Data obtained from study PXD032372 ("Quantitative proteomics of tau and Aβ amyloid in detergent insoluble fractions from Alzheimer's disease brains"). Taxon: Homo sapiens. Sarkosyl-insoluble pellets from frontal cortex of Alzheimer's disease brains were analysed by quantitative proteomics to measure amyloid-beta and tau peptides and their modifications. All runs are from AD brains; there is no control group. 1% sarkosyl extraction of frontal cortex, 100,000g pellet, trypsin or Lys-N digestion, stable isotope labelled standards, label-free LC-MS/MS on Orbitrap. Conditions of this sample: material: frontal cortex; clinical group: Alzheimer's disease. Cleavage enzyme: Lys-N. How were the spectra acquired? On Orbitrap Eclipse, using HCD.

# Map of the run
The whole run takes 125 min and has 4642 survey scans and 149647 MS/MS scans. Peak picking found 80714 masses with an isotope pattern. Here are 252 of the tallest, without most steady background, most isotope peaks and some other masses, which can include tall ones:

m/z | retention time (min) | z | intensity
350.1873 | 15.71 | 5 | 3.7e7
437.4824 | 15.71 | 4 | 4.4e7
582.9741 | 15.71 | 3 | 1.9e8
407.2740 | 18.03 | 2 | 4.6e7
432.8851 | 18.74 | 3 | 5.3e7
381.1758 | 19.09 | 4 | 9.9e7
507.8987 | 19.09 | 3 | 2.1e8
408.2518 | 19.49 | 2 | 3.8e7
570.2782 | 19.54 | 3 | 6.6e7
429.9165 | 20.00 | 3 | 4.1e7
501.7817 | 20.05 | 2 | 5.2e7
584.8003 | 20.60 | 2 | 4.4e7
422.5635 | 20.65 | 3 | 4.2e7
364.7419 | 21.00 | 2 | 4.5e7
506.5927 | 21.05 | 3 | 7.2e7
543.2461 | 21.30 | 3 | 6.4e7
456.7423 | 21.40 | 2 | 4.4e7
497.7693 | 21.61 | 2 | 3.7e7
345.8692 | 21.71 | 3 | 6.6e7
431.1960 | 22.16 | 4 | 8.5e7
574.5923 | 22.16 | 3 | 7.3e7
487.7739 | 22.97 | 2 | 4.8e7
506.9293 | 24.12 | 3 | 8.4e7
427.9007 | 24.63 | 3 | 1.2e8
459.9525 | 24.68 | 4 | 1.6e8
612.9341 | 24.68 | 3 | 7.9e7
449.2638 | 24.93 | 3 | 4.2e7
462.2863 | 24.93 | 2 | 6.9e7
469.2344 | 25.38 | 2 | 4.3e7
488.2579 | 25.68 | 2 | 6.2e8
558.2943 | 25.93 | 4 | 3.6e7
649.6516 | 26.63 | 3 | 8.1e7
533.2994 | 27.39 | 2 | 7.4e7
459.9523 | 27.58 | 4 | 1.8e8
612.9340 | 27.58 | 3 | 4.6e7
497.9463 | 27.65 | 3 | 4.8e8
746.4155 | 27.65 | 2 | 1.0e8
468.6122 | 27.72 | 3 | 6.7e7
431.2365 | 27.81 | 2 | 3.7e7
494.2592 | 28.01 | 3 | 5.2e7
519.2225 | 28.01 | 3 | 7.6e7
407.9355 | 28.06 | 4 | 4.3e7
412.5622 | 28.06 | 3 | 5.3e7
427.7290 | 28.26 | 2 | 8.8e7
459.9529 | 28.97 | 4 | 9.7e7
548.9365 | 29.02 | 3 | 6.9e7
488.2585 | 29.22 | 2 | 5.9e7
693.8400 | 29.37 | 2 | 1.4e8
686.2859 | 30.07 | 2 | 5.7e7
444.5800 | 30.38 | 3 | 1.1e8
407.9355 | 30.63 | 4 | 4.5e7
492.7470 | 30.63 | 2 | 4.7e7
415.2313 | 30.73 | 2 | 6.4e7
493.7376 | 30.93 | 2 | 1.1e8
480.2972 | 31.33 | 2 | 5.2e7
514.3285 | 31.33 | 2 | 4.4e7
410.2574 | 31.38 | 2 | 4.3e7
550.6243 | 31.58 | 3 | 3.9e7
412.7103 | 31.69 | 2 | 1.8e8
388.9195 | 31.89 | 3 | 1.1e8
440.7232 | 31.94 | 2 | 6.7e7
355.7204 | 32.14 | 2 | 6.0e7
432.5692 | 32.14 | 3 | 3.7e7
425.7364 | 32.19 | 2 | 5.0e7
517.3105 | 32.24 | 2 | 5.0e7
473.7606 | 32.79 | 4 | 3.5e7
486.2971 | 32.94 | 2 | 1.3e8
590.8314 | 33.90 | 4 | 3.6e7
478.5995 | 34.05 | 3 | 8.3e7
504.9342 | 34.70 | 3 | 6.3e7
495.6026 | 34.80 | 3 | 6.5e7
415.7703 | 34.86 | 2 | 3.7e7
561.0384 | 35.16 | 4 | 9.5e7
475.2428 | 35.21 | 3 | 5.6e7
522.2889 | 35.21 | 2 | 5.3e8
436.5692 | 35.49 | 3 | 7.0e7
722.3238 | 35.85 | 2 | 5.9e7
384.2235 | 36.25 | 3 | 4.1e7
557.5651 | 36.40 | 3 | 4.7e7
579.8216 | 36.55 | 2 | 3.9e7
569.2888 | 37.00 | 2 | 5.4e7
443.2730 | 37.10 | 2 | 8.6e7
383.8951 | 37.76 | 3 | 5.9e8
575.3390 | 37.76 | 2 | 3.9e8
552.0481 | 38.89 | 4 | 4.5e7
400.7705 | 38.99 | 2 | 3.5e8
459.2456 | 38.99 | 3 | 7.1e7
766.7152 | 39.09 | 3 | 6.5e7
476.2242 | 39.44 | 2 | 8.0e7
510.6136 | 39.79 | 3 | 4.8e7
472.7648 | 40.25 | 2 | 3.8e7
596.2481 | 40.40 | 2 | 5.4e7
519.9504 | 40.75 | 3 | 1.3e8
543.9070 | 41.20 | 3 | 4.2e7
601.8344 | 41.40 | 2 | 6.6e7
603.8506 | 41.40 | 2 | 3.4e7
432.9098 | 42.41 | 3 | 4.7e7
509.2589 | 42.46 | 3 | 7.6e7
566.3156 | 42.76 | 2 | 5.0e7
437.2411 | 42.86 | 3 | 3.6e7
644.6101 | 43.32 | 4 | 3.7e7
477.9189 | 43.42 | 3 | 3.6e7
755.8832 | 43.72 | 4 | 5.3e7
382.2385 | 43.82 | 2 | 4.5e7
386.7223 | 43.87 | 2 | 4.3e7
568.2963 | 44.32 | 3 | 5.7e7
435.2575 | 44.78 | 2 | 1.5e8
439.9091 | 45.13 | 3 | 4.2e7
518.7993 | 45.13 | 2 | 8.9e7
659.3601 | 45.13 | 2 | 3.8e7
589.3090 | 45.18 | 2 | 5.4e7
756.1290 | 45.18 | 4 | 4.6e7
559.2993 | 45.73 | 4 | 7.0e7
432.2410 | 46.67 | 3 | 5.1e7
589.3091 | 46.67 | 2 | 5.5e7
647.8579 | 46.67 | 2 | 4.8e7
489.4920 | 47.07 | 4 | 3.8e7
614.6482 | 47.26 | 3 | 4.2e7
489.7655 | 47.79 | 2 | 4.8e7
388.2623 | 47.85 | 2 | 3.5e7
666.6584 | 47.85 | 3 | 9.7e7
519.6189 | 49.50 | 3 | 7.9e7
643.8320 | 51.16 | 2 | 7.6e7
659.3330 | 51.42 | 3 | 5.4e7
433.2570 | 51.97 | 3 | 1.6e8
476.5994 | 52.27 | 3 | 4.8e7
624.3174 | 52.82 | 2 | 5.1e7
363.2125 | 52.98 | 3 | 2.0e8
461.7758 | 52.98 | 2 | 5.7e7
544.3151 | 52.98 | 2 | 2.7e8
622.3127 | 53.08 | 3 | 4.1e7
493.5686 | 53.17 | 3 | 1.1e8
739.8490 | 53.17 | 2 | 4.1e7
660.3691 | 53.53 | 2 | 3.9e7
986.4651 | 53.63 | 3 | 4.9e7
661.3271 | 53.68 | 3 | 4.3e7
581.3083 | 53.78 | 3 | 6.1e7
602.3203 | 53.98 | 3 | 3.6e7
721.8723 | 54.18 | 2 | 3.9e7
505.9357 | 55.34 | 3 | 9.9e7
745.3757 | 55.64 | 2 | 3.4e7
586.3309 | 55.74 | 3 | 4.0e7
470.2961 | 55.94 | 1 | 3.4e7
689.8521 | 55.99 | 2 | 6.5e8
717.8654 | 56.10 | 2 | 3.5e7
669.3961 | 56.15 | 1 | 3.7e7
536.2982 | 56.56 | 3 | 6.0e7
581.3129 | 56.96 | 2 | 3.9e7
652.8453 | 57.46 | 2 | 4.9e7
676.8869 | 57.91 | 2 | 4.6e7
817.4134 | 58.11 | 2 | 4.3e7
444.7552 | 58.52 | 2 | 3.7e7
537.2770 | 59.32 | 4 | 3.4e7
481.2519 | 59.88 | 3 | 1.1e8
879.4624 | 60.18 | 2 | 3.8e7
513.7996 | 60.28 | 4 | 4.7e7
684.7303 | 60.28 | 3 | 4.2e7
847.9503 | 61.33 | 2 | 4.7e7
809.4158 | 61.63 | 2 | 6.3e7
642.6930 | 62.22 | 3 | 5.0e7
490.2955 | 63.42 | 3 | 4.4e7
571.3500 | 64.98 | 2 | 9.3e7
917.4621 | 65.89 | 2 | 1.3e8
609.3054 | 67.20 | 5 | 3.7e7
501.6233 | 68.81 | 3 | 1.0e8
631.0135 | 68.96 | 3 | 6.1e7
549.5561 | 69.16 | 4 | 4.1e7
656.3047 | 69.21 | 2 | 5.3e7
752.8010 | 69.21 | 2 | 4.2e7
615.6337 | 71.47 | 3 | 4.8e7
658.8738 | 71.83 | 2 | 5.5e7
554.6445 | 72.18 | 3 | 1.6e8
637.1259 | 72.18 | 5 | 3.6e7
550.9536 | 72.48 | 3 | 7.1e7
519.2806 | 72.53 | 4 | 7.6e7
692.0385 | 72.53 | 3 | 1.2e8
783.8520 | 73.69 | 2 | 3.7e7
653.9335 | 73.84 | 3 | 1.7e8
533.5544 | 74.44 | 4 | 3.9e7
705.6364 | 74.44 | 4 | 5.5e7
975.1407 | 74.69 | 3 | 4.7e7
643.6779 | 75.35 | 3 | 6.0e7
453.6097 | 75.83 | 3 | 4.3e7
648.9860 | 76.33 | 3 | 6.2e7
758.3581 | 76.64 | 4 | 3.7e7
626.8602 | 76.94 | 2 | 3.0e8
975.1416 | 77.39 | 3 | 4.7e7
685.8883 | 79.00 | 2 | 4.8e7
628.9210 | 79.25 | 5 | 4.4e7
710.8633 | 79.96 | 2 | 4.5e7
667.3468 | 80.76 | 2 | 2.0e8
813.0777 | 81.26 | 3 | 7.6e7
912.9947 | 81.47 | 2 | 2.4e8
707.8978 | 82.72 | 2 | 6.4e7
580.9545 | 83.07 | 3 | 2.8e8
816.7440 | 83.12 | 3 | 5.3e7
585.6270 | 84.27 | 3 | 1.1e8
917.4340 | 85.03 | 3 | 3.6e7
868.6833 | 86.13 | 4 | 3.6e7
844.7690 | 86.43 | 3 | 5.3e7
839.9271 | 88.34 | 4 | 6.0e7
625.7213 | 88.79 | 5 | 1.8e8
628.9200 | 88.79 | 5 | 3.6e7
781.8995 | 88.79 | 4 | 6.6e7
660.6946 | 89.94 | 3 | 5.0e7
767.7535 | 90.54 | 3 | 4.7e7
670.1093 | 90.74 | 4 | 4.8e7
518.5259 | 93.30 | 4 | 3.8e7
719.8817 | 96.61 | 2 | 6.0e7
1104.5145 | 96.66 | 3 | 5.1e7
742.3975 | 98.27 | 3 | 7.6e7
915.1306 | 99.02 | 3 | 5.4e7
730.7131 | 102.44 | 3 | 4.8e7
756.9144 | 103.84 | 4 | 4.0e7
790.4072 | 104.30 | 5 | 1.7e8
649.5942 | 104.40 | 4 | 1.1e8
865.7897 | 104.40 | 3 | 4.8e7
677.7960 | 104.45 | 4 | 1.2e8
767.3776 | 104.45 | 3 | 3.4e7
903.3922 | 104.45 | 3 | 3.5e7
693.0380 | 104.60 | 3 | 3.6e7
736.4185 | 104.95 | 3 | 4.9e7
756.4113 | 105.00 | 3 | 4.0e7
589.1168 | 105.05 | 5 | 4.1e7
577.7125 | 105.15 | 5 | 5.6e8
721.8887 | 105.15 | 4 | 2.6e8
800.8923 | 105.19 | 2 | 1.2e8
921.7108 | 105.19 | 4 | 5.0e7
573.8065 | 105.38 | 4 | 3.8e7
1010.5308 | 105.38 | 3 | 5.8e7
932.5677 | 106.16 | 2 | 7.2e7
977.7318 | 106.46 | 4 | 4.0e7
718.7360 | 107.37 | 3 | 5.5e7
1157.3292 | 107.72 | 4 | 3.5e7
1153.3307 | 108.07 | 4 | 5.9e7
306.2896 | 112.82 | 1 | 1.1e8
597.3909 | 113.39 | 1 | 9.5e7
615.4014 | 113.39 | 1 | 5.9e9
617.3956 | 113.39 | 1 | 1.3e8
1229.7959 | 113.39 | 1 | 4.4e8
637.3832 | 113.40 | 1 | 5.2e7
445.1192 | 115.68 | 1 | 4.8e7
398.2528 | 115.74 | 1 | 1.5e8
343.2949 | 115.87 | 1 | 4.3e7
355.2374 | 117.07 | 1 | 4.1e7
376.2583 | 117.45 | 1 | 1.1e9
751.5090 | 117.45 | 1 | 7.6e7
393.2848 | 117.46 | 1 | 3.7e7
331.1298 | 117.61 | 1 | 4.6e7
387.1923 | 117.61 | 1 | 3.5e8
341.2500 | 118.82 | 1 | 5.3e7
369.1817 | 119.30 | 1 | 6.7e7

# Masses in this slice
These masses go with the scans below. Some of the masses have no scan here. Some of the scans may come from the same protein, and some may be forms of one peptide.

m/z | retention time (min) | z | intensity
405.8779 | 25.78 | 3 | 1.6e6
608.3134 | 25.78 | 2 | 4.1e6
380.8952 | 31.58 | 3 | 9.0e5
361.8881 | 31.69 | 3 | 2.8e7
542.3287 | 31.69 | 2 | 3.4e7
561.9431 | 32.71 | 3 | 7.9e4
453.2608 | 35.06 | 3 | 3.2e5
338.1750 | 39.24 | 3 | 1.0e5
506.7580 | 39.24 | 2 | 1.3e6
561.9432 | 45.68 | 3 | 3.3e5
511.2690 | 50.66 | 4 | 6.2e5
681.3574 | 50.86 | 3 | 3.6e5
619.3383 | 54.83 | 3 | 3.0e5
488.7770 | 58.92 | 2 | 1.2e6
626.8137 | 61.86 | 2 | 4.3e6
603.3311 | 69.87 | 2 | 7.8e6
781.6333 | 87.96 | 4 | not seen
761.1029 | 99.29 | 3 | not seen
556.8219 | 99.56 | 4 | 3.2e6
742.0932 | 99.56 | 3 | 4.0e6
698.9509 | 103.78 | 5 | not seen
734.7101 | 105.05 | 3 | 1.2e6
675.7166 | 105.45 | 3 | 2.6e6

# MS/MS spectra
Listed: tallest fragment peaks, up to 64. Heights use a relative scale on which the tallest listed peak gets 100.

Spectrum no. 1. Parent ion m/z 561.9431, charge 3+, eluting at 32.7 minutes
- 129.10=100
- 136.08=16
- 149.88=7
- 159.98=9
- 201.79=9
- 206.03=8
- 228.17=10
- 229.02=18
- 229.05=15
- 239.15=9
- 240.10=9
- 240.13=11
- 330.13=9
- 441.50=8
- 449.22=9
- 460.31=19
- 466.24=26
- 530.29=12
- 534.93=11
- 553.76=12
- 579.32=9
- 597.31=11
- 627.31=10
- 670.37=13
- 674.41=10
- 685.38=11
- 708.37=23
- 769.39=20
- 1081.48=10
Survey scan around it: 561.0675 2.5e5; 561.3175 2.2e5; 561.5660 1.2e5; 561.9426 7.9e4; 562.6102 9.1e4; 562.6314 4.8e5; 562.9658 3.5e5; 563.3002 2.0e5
Putative peptide: KKWQEEM[+15.9949]ELYRQ 0.90
Peak assignments:
466.24  y3
579.32  y4
708.37  y5
129.10  b2^2+
449.22  y3-17
136.08  imm. Y

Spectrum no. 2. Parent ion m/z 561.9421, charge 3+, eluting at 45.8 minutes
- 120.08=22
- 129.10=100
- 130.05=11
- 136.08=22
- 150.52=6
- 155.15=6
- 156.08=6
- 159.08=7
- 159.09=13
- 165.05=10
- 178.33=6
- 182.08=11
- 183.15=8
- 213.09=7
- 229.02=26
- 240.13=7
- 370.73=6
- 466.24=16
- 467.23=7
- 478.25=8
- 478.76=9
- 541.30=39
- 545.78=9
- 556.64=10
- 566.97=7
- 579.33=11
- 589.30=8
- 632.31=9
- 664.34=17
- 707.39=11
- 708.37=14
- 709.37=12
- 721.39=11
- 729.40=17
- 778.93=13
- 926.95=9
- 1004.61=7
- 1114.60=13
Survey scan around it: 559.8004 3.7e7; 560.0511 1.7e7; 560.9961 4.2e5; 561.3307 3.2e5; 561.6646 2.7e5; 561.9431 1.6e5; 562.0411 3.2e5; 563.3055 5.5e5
Same precursor as scan 1, but 13 min later. The peaks in common include that scan's b2^2+, y3, y4 and y5.
Putative peptide: KKWQEEM[+15.9949]ELYRQ 0.90
Peak assignments:
466.24  y3
579.33  y4
708.37  y5
129.10  b2^2+
130.05  y1-17
136.08  imm. Y
159.09  imm. W

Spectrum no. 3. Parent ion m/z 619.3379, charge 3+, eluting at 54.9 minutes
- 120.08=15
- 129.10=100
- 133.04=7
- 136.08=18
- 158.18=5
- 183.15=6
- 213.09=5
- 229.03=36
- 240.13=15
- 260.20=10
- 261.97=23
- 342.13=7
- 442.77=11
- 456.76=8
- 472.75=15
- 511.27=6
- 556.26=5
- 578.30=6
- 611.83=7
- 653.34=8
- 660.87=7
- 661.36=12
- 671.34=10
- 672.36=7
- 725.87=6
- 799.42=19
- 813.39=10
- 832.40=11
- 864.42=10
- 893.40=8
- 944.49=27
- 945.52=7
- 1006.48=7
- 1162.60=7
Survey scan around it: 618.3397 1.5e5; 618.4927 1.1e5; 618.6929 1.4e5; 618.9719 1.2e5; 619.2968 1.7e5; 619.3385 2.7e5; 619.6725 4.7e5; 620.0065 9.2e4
Putative peptide: KIDQEGKIPDETLEKL 0.90
Peak assignments:
260.20  y2
944.49  y8
472.75  y8^2+
671.34  b6
799.42  b7
456.76  b8^2+
725.87  b13-17^2+
342.13  internal PDE
556.26  internal PDETL

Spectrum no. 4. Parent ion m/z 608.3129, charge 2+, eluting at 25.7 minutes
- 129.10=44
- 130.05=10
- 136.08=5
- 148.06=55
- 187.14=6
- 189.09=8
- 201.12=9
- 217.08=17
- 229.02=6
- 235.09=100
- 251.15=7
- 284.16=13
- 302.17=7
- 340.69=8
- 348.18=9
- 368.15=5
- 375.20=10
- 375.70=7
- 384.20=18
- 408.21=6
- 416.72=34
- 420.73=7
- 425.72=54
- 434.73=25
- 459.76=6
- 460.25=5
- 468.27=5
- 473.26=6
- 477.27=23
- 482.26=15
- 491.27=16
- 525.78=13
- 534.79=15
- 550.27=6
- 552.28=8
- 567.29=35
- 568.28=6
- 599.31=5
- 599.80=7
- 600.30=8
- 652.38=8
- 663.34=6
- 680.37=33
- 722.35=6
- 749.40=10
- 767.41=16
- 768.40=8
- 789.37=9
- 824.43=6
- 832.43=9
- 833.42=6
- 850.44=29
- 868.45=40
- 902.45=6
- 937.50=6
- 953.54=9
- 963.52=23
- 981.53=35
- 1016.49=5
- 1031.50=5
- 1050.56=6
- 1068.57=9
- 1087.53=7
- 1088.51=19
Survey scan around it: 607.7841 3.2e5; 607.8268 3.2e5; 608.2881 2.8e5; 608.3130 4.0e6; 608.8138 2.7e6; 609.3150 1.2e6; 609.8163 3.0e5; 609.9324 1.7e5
Putative peptide: KATEHLSTLSE 0.99
Peak assignments:
148.06  y1
235.09  y2
348.18  y3
1016.49  y9
1087.53  y10
567.29  b5
680.37  b6
340.69  b6^2+
767.41  b7
384.20  b7^2+
868.45  b8
434.73  b8^2+
981.53  b9
491.27  b9^2+
1068.57  b10
534.79  b10^2+
130.05  y1-18
217.08  y2-18
284.16  b3-17
550.27  b5-17
663.34  b6-17
749.40  b7-18
375.20  b7-18^2+
375.70  b7-17^2+
850.44  b8-18
425.72  b8-18^2+
963.52  b9-18
482.26  b9-18^2+
1050.56  b10-18
525.78  b10-18^2+
652.38  a6
953.54  a9
599.31  precursor-18^2+
599.80  precursor-17^2+
189.09  internal ST
201.12  internal LS
251.15  internal HL
302.17  internal LST
368.15  internal TEH

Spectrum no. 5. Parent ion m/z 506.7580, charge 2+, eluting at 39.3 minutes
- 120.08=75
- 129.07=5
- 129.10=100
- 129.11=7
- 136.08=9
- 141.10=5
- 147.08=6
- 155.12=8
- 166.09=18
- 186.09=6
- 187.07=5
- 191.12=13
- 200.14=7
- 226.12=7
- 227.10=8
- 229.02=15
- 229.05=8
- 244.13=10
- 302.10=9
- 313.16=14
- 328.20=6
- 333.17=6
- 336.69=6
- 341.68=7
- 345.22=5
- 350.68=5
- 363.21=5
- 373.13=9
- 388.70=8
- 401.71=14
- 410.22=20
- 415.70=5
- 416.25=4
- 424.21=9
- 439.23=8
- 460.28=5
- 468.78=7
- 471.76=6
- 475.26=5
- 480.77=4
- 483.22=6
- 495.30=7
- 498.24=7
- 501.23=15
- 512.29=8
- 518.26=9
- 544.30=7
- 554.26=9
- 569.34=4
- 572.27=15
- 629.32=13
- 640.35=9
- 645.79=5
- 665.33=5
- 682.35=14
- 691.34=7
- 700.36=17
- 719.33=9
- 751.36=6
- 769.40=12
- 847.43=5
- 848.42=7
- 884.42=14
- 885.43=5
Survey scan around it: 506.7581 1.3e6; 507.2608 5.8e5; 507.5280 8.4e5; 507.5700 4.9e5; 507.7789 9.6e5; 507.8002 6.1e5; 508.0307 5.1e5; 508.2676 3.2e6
Putative peptide: KDEGAKAFF 0.99
Peak assignments:
166.09  y1
313.16  y2
512.29  y4
640.35  y6
769.40  y7
884.42  y8
244.13  b2
501.23  b5
629.32  b6
700.36  b7
350.68  b7^2+
847.43  b8
424.21  b8^2+
226.12  b2-18
227.10  b2-17
483.22  b5-18
682.35  b7-18
341.68  b7-18^2+
415.70  b8-17^2+
498.24  precursor-17^2+
129.07  internal GA
187.07  internal EG
200.14  internal AK
302.10  internal DEG
328.20  internal GAKA
373.13  internal DEGA
120.08  imm. F

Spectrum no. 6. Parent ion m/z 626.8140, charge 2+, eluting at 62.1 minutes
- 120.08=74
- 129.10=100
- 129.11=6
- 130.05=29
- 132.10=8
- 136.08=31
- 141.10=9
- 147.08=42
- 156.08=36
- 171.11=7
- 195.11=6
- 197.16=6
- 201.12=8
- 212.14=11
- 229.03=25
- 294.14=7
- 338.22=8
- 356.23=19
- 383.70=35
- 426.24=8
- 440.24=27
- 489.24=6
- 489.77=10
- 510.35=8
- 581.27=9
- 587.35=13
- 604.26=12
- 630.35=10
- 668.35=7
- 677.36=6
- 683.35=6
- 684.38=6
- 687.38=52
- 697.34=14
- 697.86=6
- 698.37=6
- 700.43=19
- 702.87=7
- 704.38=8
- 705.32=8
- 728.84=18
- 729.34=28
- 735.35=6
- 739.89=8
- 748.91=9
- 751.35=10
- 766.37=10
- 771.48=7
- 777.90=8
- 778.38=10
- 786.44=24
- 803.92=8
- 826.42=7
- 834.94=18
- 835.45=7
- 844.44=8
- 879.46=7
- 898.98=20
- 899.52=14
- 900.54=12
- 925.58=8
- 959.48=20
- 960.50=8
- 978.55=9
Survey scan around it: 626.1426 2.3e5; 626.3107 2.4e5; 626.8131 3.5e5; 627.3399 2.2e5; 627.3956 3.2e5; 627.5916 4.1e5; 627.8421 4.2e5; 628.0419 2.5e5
Putative peptide: KVQPYLDDFQ 0.90
Peak assignments:
147.08  y1
294.14  y2
356.23  b3
959.48  b8
130.05  y1-17
338.22  b3-18
604.26  internal PYLDD
120.08  imm. F
136.08  imm. Y

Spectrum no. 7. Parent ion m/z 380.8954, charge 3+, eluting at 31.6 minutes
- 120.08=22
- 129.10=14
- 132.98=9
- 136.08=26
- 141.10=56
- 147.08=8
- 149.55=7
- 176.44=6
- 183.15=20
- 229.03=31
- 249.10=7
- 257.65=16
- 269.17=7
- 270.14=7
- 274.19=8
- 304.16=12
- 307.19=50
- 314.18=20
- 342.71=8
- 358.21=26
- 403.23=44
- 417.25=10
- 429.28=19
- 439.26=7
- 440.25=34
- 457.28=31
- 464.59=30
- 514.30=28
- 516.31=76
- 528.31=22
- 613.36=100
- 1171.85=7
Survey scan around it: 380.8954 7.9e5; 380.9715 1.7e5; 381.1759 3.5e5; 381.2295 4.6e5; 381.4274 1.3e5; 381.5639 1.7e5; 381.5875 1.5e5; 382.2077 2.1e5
Putative peptide: [+57.0215]-KTAVAPIERV 0.50 / K[+57.0215]TAVAPIERV 0.10
Peak assignments (top candidate):
274.19  y2
403.23  y3
516.31  y4
613.36  y5
307.19  y5^2+
342.71  y6^2+
358.21  b3
457.28  b4
528.31  b5
270.14  b2-17
439.26  b4-18
440.25  b4-17
429.28  a4

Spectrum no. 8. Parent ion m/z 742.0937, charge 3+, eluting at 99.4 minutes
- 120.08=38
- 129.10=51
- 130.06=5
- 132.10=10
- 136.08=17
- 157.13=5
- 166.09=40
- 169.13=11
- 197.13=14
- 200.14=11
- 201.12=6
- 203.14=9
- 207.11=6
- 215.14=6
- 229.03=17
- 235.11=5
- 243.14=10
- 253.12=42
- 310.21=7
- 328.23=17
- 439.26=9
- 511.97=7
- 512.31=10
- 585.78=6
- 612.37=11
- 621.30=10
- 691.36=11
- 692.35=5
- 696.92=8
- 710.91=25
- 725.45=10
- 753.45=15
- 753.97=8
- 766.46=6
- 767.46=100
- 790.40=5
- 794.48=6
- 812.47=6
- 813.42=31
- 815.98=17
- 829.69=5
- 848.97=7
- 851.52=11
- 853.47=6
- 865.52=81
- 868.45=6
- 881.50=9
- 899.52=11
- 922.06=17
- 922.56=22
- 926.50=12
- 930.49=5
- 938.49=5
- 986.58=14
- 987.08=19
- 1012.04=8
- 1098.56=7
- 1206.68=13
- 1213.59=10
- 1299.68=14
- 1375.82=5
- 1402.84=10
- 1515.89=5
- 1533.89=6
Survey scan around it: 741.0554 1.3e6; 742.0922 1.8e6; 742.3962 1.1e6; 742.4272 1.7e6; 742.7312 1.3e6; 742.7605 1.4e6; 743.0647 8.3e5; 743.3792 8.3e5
Putative peptide: KAKPALEDLRQGLLPVLESF 0.99
Peak assignments:
166.09  y1
253.12  y2
691.36  y6
200.14  b2
328.23  b3
853.47  b8
710.91  b13^2+
1533.89  b14
767.46  b14^2+
815.98  b15^2+
865.52  b16^2+
922.06  b17^2+
986.58  b18^2+
235.11  y2-18
899.52  y8-18
1515.89  b14-18
169.13  internal PV-28
197.13  internal PV
215.14  internal LE-28
243.14  internal LE
310.21  internal LPV
439.26  internal PVLE
120.08  imm. F
922.56  b17^2+ M+1
987.08  b18^2+ M+1
Likely interfering peptide: KLAVEALSSLDGDLAGRYYAL, charge 3, m/z 742.40; its peaks: y1 132.10, y2 203.14, b6 612.37, b7 725.45, y7 813.42, y8 926.50, y10 1098.56, y11 1213.59, b13 1299.68

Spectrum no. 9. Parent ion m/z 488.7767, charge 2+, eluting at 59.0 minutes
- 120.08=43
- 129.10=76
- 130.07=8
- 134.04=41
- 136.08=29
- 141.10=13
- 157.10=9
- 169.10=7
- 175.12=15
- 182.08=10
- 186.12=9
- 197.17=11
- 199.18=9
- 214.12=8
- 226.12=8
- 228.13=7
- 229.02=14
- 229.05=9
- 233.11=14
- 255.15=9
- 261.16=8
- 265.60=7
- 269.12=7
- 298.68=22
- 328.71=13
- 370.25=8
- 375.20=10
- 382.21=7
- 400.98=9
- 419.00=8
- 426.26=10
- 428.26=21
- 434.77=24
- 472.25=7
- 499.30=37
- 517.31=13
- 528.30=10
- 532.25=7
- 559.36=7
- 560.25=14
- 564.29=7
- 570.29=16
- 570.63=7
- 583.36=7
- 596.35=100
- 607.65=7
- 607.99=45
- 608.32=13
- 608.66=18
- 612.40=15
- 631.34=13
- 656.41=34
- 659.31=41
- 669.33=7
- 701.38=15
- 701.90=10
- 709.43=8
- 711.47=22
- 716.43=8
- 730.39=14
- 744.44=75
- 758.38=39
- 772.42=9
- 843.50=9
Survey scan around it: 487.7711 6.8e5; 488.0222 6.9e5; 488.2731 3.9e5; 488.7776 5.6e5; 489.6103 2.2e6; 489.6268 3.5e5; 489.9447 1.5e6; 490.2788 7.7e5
Putative peptide: KQLFLGGVD 0.60 / KQIFLGGVD 0.35
Peak assignments (top candidate):
134.04  y1
233.11  y2
370.25  b3
517.31  b4
744.44  b7
843.50  b8
499.30  b4-18
214.12  internal GGV
228.13  internal LGG
375.20  internal FLGG
120.08  imm. F
Likely interfering peptide: KGC[+57.0215]DVVVIPAGVPR, charge 3, m/z 489.61; its peaks: y1 175.12, b2 186.12, y4 428.26, b5 560.25, y6 596.35, y7 709.43, b7 758.38

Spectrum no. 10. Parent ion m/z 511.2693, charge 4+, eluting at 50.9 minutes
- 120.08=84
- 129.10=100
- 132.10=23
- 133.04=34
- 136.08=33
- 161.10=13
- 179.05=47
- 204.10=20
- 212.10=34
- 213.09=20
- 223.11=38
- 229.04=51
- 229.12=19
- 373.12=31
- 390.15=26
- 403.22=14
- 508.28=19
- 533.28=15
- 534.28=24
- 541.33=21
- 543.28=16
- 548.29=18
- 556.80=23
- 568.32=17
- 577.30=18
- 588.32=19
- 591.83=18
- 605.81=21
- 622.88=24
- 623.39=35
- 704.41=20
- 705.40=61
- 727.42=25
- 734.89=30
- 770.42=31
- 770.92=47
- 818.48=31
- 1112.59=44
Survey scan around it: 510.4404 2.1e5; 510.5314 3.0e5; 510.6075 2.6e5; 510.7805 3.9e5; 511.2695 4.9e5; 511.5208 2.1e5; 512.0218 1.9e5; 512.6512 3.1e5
Putative peptide: KKGEQELAEVKVEAIPNC[+57.0215] 0.90
Peak assignments:
179.05  y1
390.15  y3
129.10  b2^2+
1112.59  b10
556.80  b10^2+
734.89  b13^2+
770.42  b14^2+
373.12  y3-17
548.29  b10-17^2+
133.04  imm. C(cam)
770.92  b14^2+ M+1

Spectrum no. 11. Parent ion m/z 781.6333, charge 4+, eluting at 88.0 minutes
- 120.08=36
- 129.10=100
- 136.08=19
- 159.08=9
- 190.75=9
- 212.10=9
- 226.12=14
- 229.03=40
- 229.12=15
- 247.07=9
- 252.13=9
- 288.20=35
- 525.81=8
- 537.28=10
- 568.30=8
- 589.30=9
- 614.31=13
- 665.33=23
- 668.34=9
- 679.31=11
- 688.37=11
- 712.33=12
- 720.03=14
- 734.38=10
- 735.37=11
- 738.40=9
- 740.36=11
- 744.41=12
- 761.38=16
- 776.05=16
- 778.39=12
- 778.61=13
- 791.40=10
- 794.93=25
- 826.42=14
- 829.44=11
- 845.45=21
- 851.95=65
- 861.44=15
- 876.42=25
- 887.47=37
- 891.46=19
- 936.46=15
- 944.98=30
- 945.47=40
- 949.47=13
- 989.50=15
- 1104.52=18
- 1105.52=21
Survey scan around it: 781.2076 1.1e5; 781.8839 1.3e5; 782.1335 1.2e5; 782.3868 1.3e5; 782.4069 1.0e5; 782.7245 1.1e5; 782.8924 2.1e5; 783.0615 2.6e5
Putative peptide: KVQEEFDIDMDAPETERAAVAIQSQFR 0.90
Peak assignments:
537.28  y4
665.33  y5
851.95  y15^2+
568.30  y15^3+
887.47  y16^2+
944.98  y17^2+
614.31  b5
761.38  b6
989.50  b8
1104.52  b9
120.08  imm. F
1105.52  b9 M+1

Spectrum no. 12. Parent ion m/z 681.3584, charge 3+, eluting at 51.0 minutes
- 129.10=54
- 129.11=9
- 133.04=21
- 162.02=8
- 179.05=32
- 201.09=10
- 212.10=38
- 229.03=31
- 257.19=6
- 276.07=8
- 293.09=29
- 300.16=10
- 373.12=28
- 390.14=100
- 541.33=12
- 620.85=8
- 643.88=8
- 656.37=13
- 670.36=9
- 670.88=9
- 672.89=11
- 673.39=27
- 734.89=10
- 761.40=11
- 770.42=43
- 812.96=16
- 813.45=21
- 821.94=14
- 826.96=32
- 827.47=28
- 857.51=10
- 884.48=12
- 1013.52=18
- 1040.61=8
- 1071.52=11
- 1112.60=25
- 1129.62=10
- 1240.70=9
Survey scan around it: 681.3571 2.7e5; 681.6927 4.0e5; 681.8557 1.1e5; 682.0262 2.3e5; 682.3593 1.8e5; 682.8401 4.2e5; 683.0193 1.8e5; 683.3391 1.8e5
Same neutral mass as scan 10, at another charge and at about the same time. Recurring here: that scan's b2^2+, b10, b14^2+, y1 and y3.
Putative peptide: KKGEQELAEVKVEAIPNC[+57.0215] 0.99
Peak assignments:
179.05  y1
293.09  y2
390.14  y3
257.19  b2
129.10  b2^2+
813.45  b7
884.48  b8
1013.52  b9
1112.60  b10
1240.70  b11
620.85  b11^2+
770.42  b14^2+
826.96  b15^2+
276.07  y2-17
373.12  y3-17
761.40  b14-18^2+
201.09  internal AE
212.10  internal PN
300.16  internal AEV
133.04  imm. C(cam)

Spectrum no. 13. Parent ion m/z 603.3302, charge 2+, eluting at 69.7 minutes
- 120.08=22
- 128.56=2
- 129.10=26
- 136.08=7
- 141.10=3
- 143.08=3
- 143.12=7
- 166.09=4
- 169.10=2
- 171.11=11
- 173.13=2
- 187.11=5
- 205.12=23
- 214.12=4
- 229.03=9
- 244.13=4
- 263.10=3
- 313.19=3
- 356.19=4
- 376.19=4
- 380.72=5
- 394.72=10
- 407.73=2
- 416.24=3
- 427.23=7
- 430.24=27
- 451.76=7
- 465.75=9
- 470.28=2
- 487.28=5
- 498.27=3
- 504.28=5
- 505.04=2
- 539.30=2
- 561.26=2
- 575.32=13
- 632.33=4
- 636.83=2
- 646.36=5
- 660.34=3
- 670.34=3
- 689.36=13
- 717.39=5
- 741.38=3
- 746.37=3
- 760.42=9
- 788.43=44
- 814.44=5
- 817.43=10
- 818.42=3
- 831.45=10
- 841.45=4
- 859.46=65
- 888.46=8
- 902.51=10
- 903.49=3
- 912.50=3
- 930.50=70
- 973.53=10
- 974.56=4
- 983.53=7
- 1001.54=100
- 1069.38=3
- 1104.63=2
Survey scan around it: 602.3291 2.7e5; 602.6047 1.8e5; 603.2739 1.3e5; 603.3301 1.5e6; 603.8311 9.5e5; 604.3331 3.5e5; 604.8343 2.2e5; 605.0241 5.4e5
Putative peptide: KDFLAGGVAAAVS 0.99
Peak assignments:
205.12  y2
244.13  b2
504.28  b4
575.32  b5
632.33  b6
689.36  b7
788.43  b8
394.72  b8^2+
859.46  b9
430.24  b9^2+
930.50  b10
465.75  b10^2+
1001.54  b11
187.11  y2-18
841.45  b9-18
912.50  b10-18
983.53  b11-18
902.51  a10
143.08  internal AA
143.12  internal VA-28
171.11  internal VA
214.12  internal GGV
263.10  internal DF
313.19  internal VAAA
376.19  internal DFL
120.08  imm. F

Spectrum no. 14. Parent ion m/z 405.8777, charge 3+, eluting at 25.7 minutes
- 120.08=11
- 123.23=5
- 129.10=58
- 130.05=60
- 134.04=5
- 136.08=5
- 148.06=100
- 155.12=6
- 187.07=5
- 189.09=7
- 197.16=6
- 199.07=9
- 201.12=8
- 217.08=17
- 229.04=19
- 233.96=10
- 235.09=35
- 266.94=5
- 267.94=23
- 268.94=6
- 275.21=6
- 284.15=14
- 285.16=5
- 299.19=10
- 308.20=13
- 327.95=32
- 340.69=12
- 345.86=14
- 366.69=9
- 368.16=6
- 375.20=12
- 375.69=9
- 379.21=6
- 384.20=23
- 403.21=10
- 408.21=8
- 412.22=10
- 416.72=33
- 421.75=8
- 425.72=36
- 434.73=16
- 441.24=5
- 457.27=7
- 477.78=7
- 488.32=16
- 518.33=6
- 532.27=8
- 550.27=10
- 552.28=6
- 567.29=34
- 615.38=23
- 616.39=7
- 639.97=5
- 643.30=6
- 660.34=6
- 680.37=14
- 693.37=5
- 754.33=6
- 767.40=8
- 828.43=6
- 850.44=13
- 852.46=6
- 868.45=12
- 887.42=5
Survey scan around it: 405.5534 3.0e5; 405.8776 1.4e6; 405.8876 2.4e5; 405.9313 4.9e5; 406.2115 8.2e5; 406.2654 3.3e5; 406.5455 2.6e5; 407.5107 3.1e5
The same neutral mass as scan 4, at another charge and at about the same time. Shared peaks include that scan's b6, b6^2+, b7, b7^2+, b8, b8^2+, y1 and y2.
Putative peptide: KATEHLSTLSE 0.99
Peak assignments:
148.06  y1
235.09  y2
567.29  b5
284.15  b5^2+
680.37  b6
340.69  b6^2+
767.40  b7
384.20  b7^2+
868.45  b8
434.73  b8^2+
130.05  y1-18
217.08  y2-18
412.22  b4-18
550.27  b5-17
375.20  b7-18^2+
375.69  b7-17^2+
850.44  b8-18
425.72  b8-18^2+
189.09  internal ST
201.12  internal LS
368.16  internal TEH

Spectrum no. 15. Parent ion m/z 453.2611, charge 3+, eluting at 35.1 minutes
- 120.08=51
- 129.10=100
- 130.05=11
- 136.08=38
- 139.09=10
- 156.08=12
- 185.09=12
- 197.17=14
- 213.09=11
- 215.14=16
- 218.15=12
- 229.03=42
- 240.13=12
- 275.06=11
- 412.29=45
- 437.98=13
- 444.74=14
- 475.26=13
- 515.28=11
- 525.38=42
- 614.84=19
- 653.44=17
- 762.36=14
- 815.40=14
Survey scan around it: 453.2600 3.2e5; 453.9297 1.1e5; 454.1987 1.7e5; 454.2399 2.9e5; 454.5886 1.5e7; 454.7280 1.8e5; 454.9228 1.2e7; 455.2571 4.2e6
Putative peptide: KGIILAGTEEQKA 0.99
Peak assignments:
218.15  y2
475.26  y4
762.36  y7
412.29  b4
525.38  b5
653.44  b7
815.40  y8-18

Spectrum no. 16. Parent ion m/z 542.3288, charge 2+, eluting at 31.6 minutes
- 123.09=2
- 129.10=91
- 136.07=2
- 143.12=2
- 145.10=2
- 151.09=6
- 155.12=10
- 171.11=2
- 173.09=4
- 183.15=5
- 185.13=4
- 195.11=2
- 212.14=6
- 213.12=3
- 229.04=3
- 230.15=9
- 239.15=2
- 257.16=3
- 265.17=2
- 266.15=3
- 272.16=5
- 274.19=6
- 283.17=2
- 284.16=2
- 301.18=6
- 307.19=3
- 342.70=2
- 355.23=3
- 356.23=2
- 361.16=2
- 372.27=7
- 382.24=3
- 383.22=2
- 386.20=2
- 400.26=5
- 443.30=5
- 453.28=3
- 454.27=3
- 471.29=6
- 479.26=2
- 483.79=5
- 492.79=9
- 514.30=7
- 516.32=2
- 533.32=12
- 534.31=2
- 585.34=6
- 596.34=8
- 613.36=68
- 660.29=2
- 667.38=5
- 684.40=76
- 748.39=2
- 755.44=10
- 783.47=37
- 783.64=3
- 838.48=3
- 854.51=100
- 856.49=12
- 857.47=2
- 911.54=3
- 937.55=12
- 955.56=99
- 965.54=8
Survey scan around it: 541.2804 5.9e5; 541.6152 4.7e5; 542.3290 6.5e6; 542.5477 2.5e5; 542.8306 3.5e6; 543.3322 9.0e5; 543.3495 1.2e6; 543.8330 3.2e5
Putative peptide: KTAVAPIERV 0.99
Peak assignments:
274.19  y2
516.32  y4
613.36  y5
307.19  y5^2+
684.40  y6
342.70  y6^2+
783.47  y7
854.51  y8
955.56  y9
230.15  b2
301.18  b3
400.26  b4
471.29  b5
483.79  b9^2+
257.16  y2-17
386.20  y3-17
596.34  y5-17
667.38  y6-17
937.55  y9-18
212.14  b2-18
213.12  b2-17
283.17  b3-18
284.16  b3-17
382.24  b4-18
383.22  b4-17
453.28  b5-18
454.27  b5-17
443.30  a5
533.32  precursor-18^2+
143.12  internal AV-28
145.10  internal TA-28
171.11  internal AV
173.09  internal TA
272.16  internal TAV

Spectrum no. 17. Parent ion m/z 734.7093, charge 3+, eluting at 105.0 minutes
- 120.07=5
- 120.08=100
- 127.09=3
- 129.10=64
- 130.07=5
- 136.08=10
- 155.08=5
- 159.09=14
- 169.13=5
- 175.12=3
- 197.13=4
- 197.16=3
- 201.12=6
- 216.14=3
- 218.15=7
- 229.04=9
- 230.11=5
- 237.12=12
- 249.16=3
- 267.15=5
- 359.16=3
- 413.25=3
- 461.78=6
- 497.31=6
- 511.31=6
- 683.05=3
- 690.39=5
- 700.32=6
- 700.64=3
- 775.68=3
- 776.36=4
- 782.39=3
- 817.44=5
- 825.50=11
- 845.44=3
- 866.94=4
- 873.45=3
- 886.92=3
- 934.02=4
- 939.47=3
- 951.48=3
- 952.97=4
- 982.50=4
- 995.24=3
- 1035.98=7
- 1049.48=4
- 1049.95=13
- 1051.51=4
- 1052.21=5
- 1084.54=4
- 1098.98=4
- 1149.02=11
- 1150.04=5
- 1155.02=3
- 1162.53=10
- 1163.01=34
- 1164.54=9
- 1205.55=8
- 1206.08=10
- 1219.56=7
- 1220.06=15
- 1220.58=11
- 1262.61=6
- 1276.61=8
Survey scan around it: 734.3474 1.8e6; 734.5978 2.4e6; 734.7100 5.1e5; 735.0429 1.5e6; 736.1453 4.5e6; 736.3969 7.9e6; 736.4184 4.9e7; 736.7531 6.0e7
Putative peptide: KLREQLGPVTQEFWDNLE 0.60
Peak assignments:
825.50  b7
413.25  b7^2+
461.78  b8^2+
511.31  b9^2+
690.39  b12^2+
359.16  internal TQE
120.08  imm. F
159.09  imm. W

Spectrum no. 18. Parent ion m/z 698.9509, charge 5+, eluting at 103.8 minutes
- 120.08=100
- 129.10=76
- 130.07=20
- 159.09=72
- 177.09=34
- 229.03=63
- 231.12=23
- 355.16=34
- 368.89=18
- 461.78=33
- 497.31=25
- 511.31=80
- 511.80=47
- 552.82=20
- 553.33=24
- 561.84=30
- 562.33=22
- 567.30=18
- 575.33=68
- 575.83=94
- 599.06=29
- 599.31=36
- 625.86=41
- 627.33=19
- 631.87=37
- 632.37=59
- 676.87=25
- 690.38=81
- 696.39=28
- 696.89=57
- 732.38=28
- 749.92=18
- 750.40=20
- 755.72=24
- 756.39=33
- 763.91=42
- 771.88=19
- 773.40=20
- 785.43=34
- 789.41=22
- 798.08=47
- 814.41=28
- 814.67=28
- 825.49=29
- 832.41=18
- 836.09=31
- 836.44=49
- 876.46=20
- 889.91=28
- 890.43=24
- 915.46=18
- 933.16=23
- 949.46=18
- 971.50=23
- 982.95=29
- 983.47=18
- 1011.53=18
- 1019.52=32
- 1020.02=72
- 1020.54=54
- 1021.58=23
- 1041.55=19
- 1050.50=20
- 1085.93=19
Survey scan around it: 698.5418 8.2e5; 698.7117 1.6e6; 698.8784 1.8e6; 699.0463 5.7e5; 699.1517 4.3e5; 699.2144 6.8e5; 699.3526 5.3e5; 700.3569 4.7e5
Putative peptide: KLREQLGPVTQEFWDNLEKETEGLRQEMS 0.90
Peak assignments:
1050.50  y9
832.41  y14^2+
889.91  y15^2+
982.95  y16^2+
825.49  b7
461.78  b8^2+
511.31  b9^2+
561.84  b10^2+
625.86  b11^2+
690.38  b12^2+
763.91  b13^2+
971.50  b16^2+
814.41  b20^3+
552.82  b10-18^2+
553.33  b10-17^2+
1019.52  b17-17^2+
120.08  imm. F
159.09  imm. W
1020.02  b17-17^2+ M+1

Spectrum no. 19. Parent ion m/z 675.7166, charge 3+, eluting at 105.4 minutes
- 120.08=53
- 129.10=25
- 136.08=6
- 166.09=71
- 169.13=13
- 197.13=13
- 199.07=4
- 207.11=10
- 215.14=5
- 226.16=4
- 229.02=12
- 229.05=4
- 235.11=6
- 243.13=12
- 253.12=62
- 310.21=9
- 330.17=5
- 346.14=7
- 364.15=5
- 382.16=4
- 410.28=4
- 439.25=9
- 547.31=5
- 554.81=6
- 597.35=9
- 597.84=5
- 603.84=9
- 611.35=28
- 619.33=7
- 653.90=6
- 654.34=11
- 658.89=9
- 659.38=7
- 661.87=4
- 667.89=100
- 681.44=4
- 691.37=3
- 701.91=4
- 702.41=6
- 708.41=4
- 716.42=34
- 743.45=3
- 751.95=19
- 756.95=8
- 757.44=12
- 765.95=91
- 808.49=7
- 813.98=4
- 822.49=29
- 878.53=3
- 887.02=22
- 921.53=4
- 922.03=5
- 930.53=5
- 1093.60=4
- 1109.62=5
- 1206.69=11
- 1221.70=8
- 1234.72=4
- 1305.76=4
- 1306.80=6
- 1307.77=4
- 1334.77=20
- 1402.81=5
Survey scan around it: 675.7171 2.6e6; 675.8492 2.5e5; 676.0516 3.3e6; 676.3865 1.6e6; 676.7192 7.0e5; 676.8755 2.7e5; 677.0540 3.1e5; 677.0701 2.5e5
Compared with scan 8, the neutral mass is about 199.13 Da lighter. Shared peaks include that scan's y1, y2 and y6. Shifted by that mass, divided by the ion's charge: scan 8's b8 to 654.34 (b6 here), b13^2+ to 611.35 (b11^2+ here), b14 to 1334.77 (b12 here), b14^2+ to 667.89 (b12^2+ here), b15^2+ to 716.42 (b13^2+ here).
Putative peptide: KPALEDLRQGLLPVLESF 0.99
Peak assignments:
166.09  y1
253.12  y2
382.16  y3
691.37  y6
226.16  b2
410.28  b4
654.34  b6
554.81  b10^2+
1221.70  b11
611.35  b11^2+
1334.77  b12
667.89  b12^2+
716.42  b13^2+
765.95  b14^2+
822.49  b15^2+
887.02  b16^2+
930.53  b17^2+
235.11  y2-18
364.15  y3-18
197.13  b4-17^2+
658.89  b12-18^2+
659.38  b12-17^2+
756.95  b14-18^2+
757.44  b14-17^2+
813.98  b15-17^2+
921.53  b17-18^2+
922.03  b17-17^2+
215.14  internal LE-28
243.13  internal LE
310.21  internal LPV
330.17  internal LES
439.25  internal PVLE
120.08  imm. F

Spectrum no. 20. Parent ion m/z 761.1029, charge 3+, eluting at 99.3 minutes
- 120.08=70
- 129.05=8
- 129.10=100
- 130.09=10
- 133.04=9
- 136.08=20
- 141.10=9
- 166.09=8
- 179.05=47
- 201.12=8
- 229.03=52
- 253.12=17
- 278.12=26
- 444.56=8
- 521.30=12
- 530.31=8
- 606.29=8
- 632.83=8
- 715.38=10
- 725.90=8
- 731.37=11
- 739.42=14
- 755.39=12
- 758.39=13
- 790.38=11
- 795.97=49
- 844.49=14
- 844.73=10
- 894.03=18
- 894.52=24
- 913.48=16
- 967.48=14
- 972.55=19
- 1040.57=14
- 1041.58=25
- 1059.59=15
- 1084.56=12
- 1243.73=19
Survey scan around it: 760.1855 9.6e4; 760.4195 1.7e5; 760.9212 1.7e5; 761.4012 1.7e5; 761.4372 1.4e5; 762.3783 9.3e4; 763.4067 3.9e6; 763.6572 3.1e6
Putative peptide: KAKPALED[+57.0215]LRQGLLPVLESF 0.15 / KAK[+57.0215]PALEDLRQGLLPVLESF 0.10 / KAKPALE[+57.0215]DLRQGLLPVLESF 0.10
Peak assignments (top candidate):
166.09  y1
253.12  y2
1041.58  y18^2+
739.42  b13^2+
795.97  b14^2+
844.49  b15^2+
894.03  b16^2+
120.08  imm. F
894.52  b16^2+ M+1

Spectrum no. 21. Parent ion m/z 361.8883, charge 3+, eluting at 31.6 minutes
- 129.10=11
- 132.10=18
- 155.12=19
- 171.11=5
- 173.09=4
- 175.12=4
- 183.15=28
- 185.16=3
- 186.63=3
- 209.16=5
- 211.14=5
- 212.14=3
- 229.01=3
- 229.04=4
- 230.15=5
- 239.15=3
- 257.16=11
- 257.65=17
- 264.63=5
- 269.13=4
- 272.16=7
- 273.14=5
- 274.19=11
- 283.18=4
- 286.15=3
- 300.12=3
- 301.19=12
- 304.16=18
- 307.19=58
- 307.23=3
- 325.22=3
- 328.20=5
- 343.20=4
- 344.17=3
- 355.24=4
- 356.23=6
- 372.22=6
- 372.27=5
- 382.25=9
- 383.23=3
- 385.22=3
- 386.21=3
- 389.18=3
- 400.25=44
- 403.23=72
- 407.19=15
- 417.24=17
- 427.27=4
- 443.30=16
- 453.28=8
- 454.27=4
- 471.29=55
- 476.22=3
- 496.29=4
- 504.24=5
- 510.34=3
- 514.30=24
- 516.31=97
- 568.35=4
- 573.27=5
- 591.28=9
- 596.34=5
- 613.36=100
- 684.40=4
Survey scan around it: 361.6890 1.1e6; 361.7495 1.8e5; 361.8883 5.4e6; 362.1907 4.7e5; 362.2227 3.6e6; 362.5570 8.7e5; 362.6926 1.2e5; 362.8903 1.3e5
The same neutral mass as scan 16, at another charge and at about the same time. Shared peaks include that scan's b3, b4, b5, y2, y4, y5, y5^2+ and y6.
Putative peptide: KTAVAPIERV 0.99
Peak assignments:
274.19  y2
403.23  y3
516.31  y4
613.36  y5
307.19  y5^2+
684.40  y6
230.15  b2
301.19  b3
400.25  b4
471.29  b5
257.16  y2-17
385.22  y3-18
386.21  y3-17
596.34  y5-17
212.14  b2-18
283.18  b3-18
382.25  b4-18
453.28  b5-18
443.30  a5
171.11  internal AV
173.09  internal TA
183.15  internal PI-28
211.14  internal PI
272.16  internal TAV
286.15  internal ER
343.20  internal TAVA
496.29  internal PIER

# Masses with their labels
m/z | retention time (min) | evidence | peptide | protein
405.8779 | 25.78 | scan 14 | KATEHLSTLSE | APOA1
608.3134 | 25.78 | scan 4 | KATEHLSTLSE | APOA1
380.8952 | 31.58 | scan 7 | [+57.0215]-KTAVAPIERV (uncertain) | SLC25A4 (or a close relative), if the peptide is right
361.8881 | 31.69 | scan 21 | KTAVAPIERV | SLC25A4 (or a close relative)
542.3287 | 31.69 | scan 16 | KTAVAPIERV | SLC25A4 (or a close relative)
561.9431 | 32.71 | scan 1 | KKWQEEM[+15.9949]ELYRQ | APOA1
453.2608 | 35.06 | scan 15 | KGIILAGTEEQKA | ACAD9
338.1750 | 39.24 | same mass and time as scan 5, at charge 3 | KDEGAKAFF | SLC25A4
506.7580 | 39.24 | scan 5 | KDEGAKAFF | SLC25A4
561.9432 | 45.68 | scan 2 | KKWQEEM[+15.9949]ELYRQ | APOA1
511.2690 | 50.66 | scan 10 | KKGEQELAEVKVEAIPNC[+57.0215] | SLC1A4
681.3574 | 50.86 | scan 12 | KKGEQELAEVKVEAIPNC[+57.0215] | SLC1A4
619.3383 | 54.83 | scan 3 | KIDQEGKIPDETLEKL | ACAD9
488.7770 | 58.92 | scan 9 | KQLFLGGVD (I or L uncertain) | SLC25A4 (or a close relative)
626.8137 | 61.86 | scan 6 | KVQPYLDDFQ | APOA1
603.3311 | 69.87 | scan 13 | KDFLAGGVAAAVS | SLC25A4
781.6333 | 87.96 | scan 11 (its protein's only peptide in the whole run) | KVQEEFDIDMDAPETERAAVAIQSQFR | PCP4 (rests on one peptide)
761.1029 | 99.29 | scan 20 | KAKPALED[+57.0215]LRQGLLPVLESF (only a guess) | APOA1, if the peptide is right
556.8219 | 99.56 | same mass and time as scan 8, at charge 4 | KAKPALEDLRQGLLPVLESF | APOA1
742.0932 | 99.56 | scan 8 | KAKPALEDLRQGLLPVLESF | APOA1
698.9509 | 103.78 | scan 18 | KLREQLGPVTQEFWDNLEKETEGLRQEMS | APOA1
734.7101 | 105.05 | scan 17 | KLREQLGPVTQEFWDNLE (uncertain) | APOA1, if the peptide is right
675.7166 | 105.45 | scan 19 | KPALEDLRQGLLPVLESF | APOA1

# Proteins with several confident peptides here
- Scans 1, 2, 4, 6, 8, 14, 18 and 19: 6 peptides of Apolipoprotein A-I (APOA1, P02647). These scans cover residues 83-111, 120-141 and 219-249 of its 267 residues. Scans 17 and 20 may belong here too.
- Scans 3 and 15: 2 peptides of Complex I assembly factor ACAD9, mitochondrial (ACAD9, Q9H845). These scans cover residues 86-101 and 151-163 of its 621 residues.
- Scans 5, 9, 13, 16 and 21: 4 peptides of ADP/ATP translocase 1 (SLC25A4, P12235). These scans cover residues 10-32, 96-104 and 263-271 of its 298 residues. 2 of the peptides could also come from a close relative. Scan 7 may belong here too.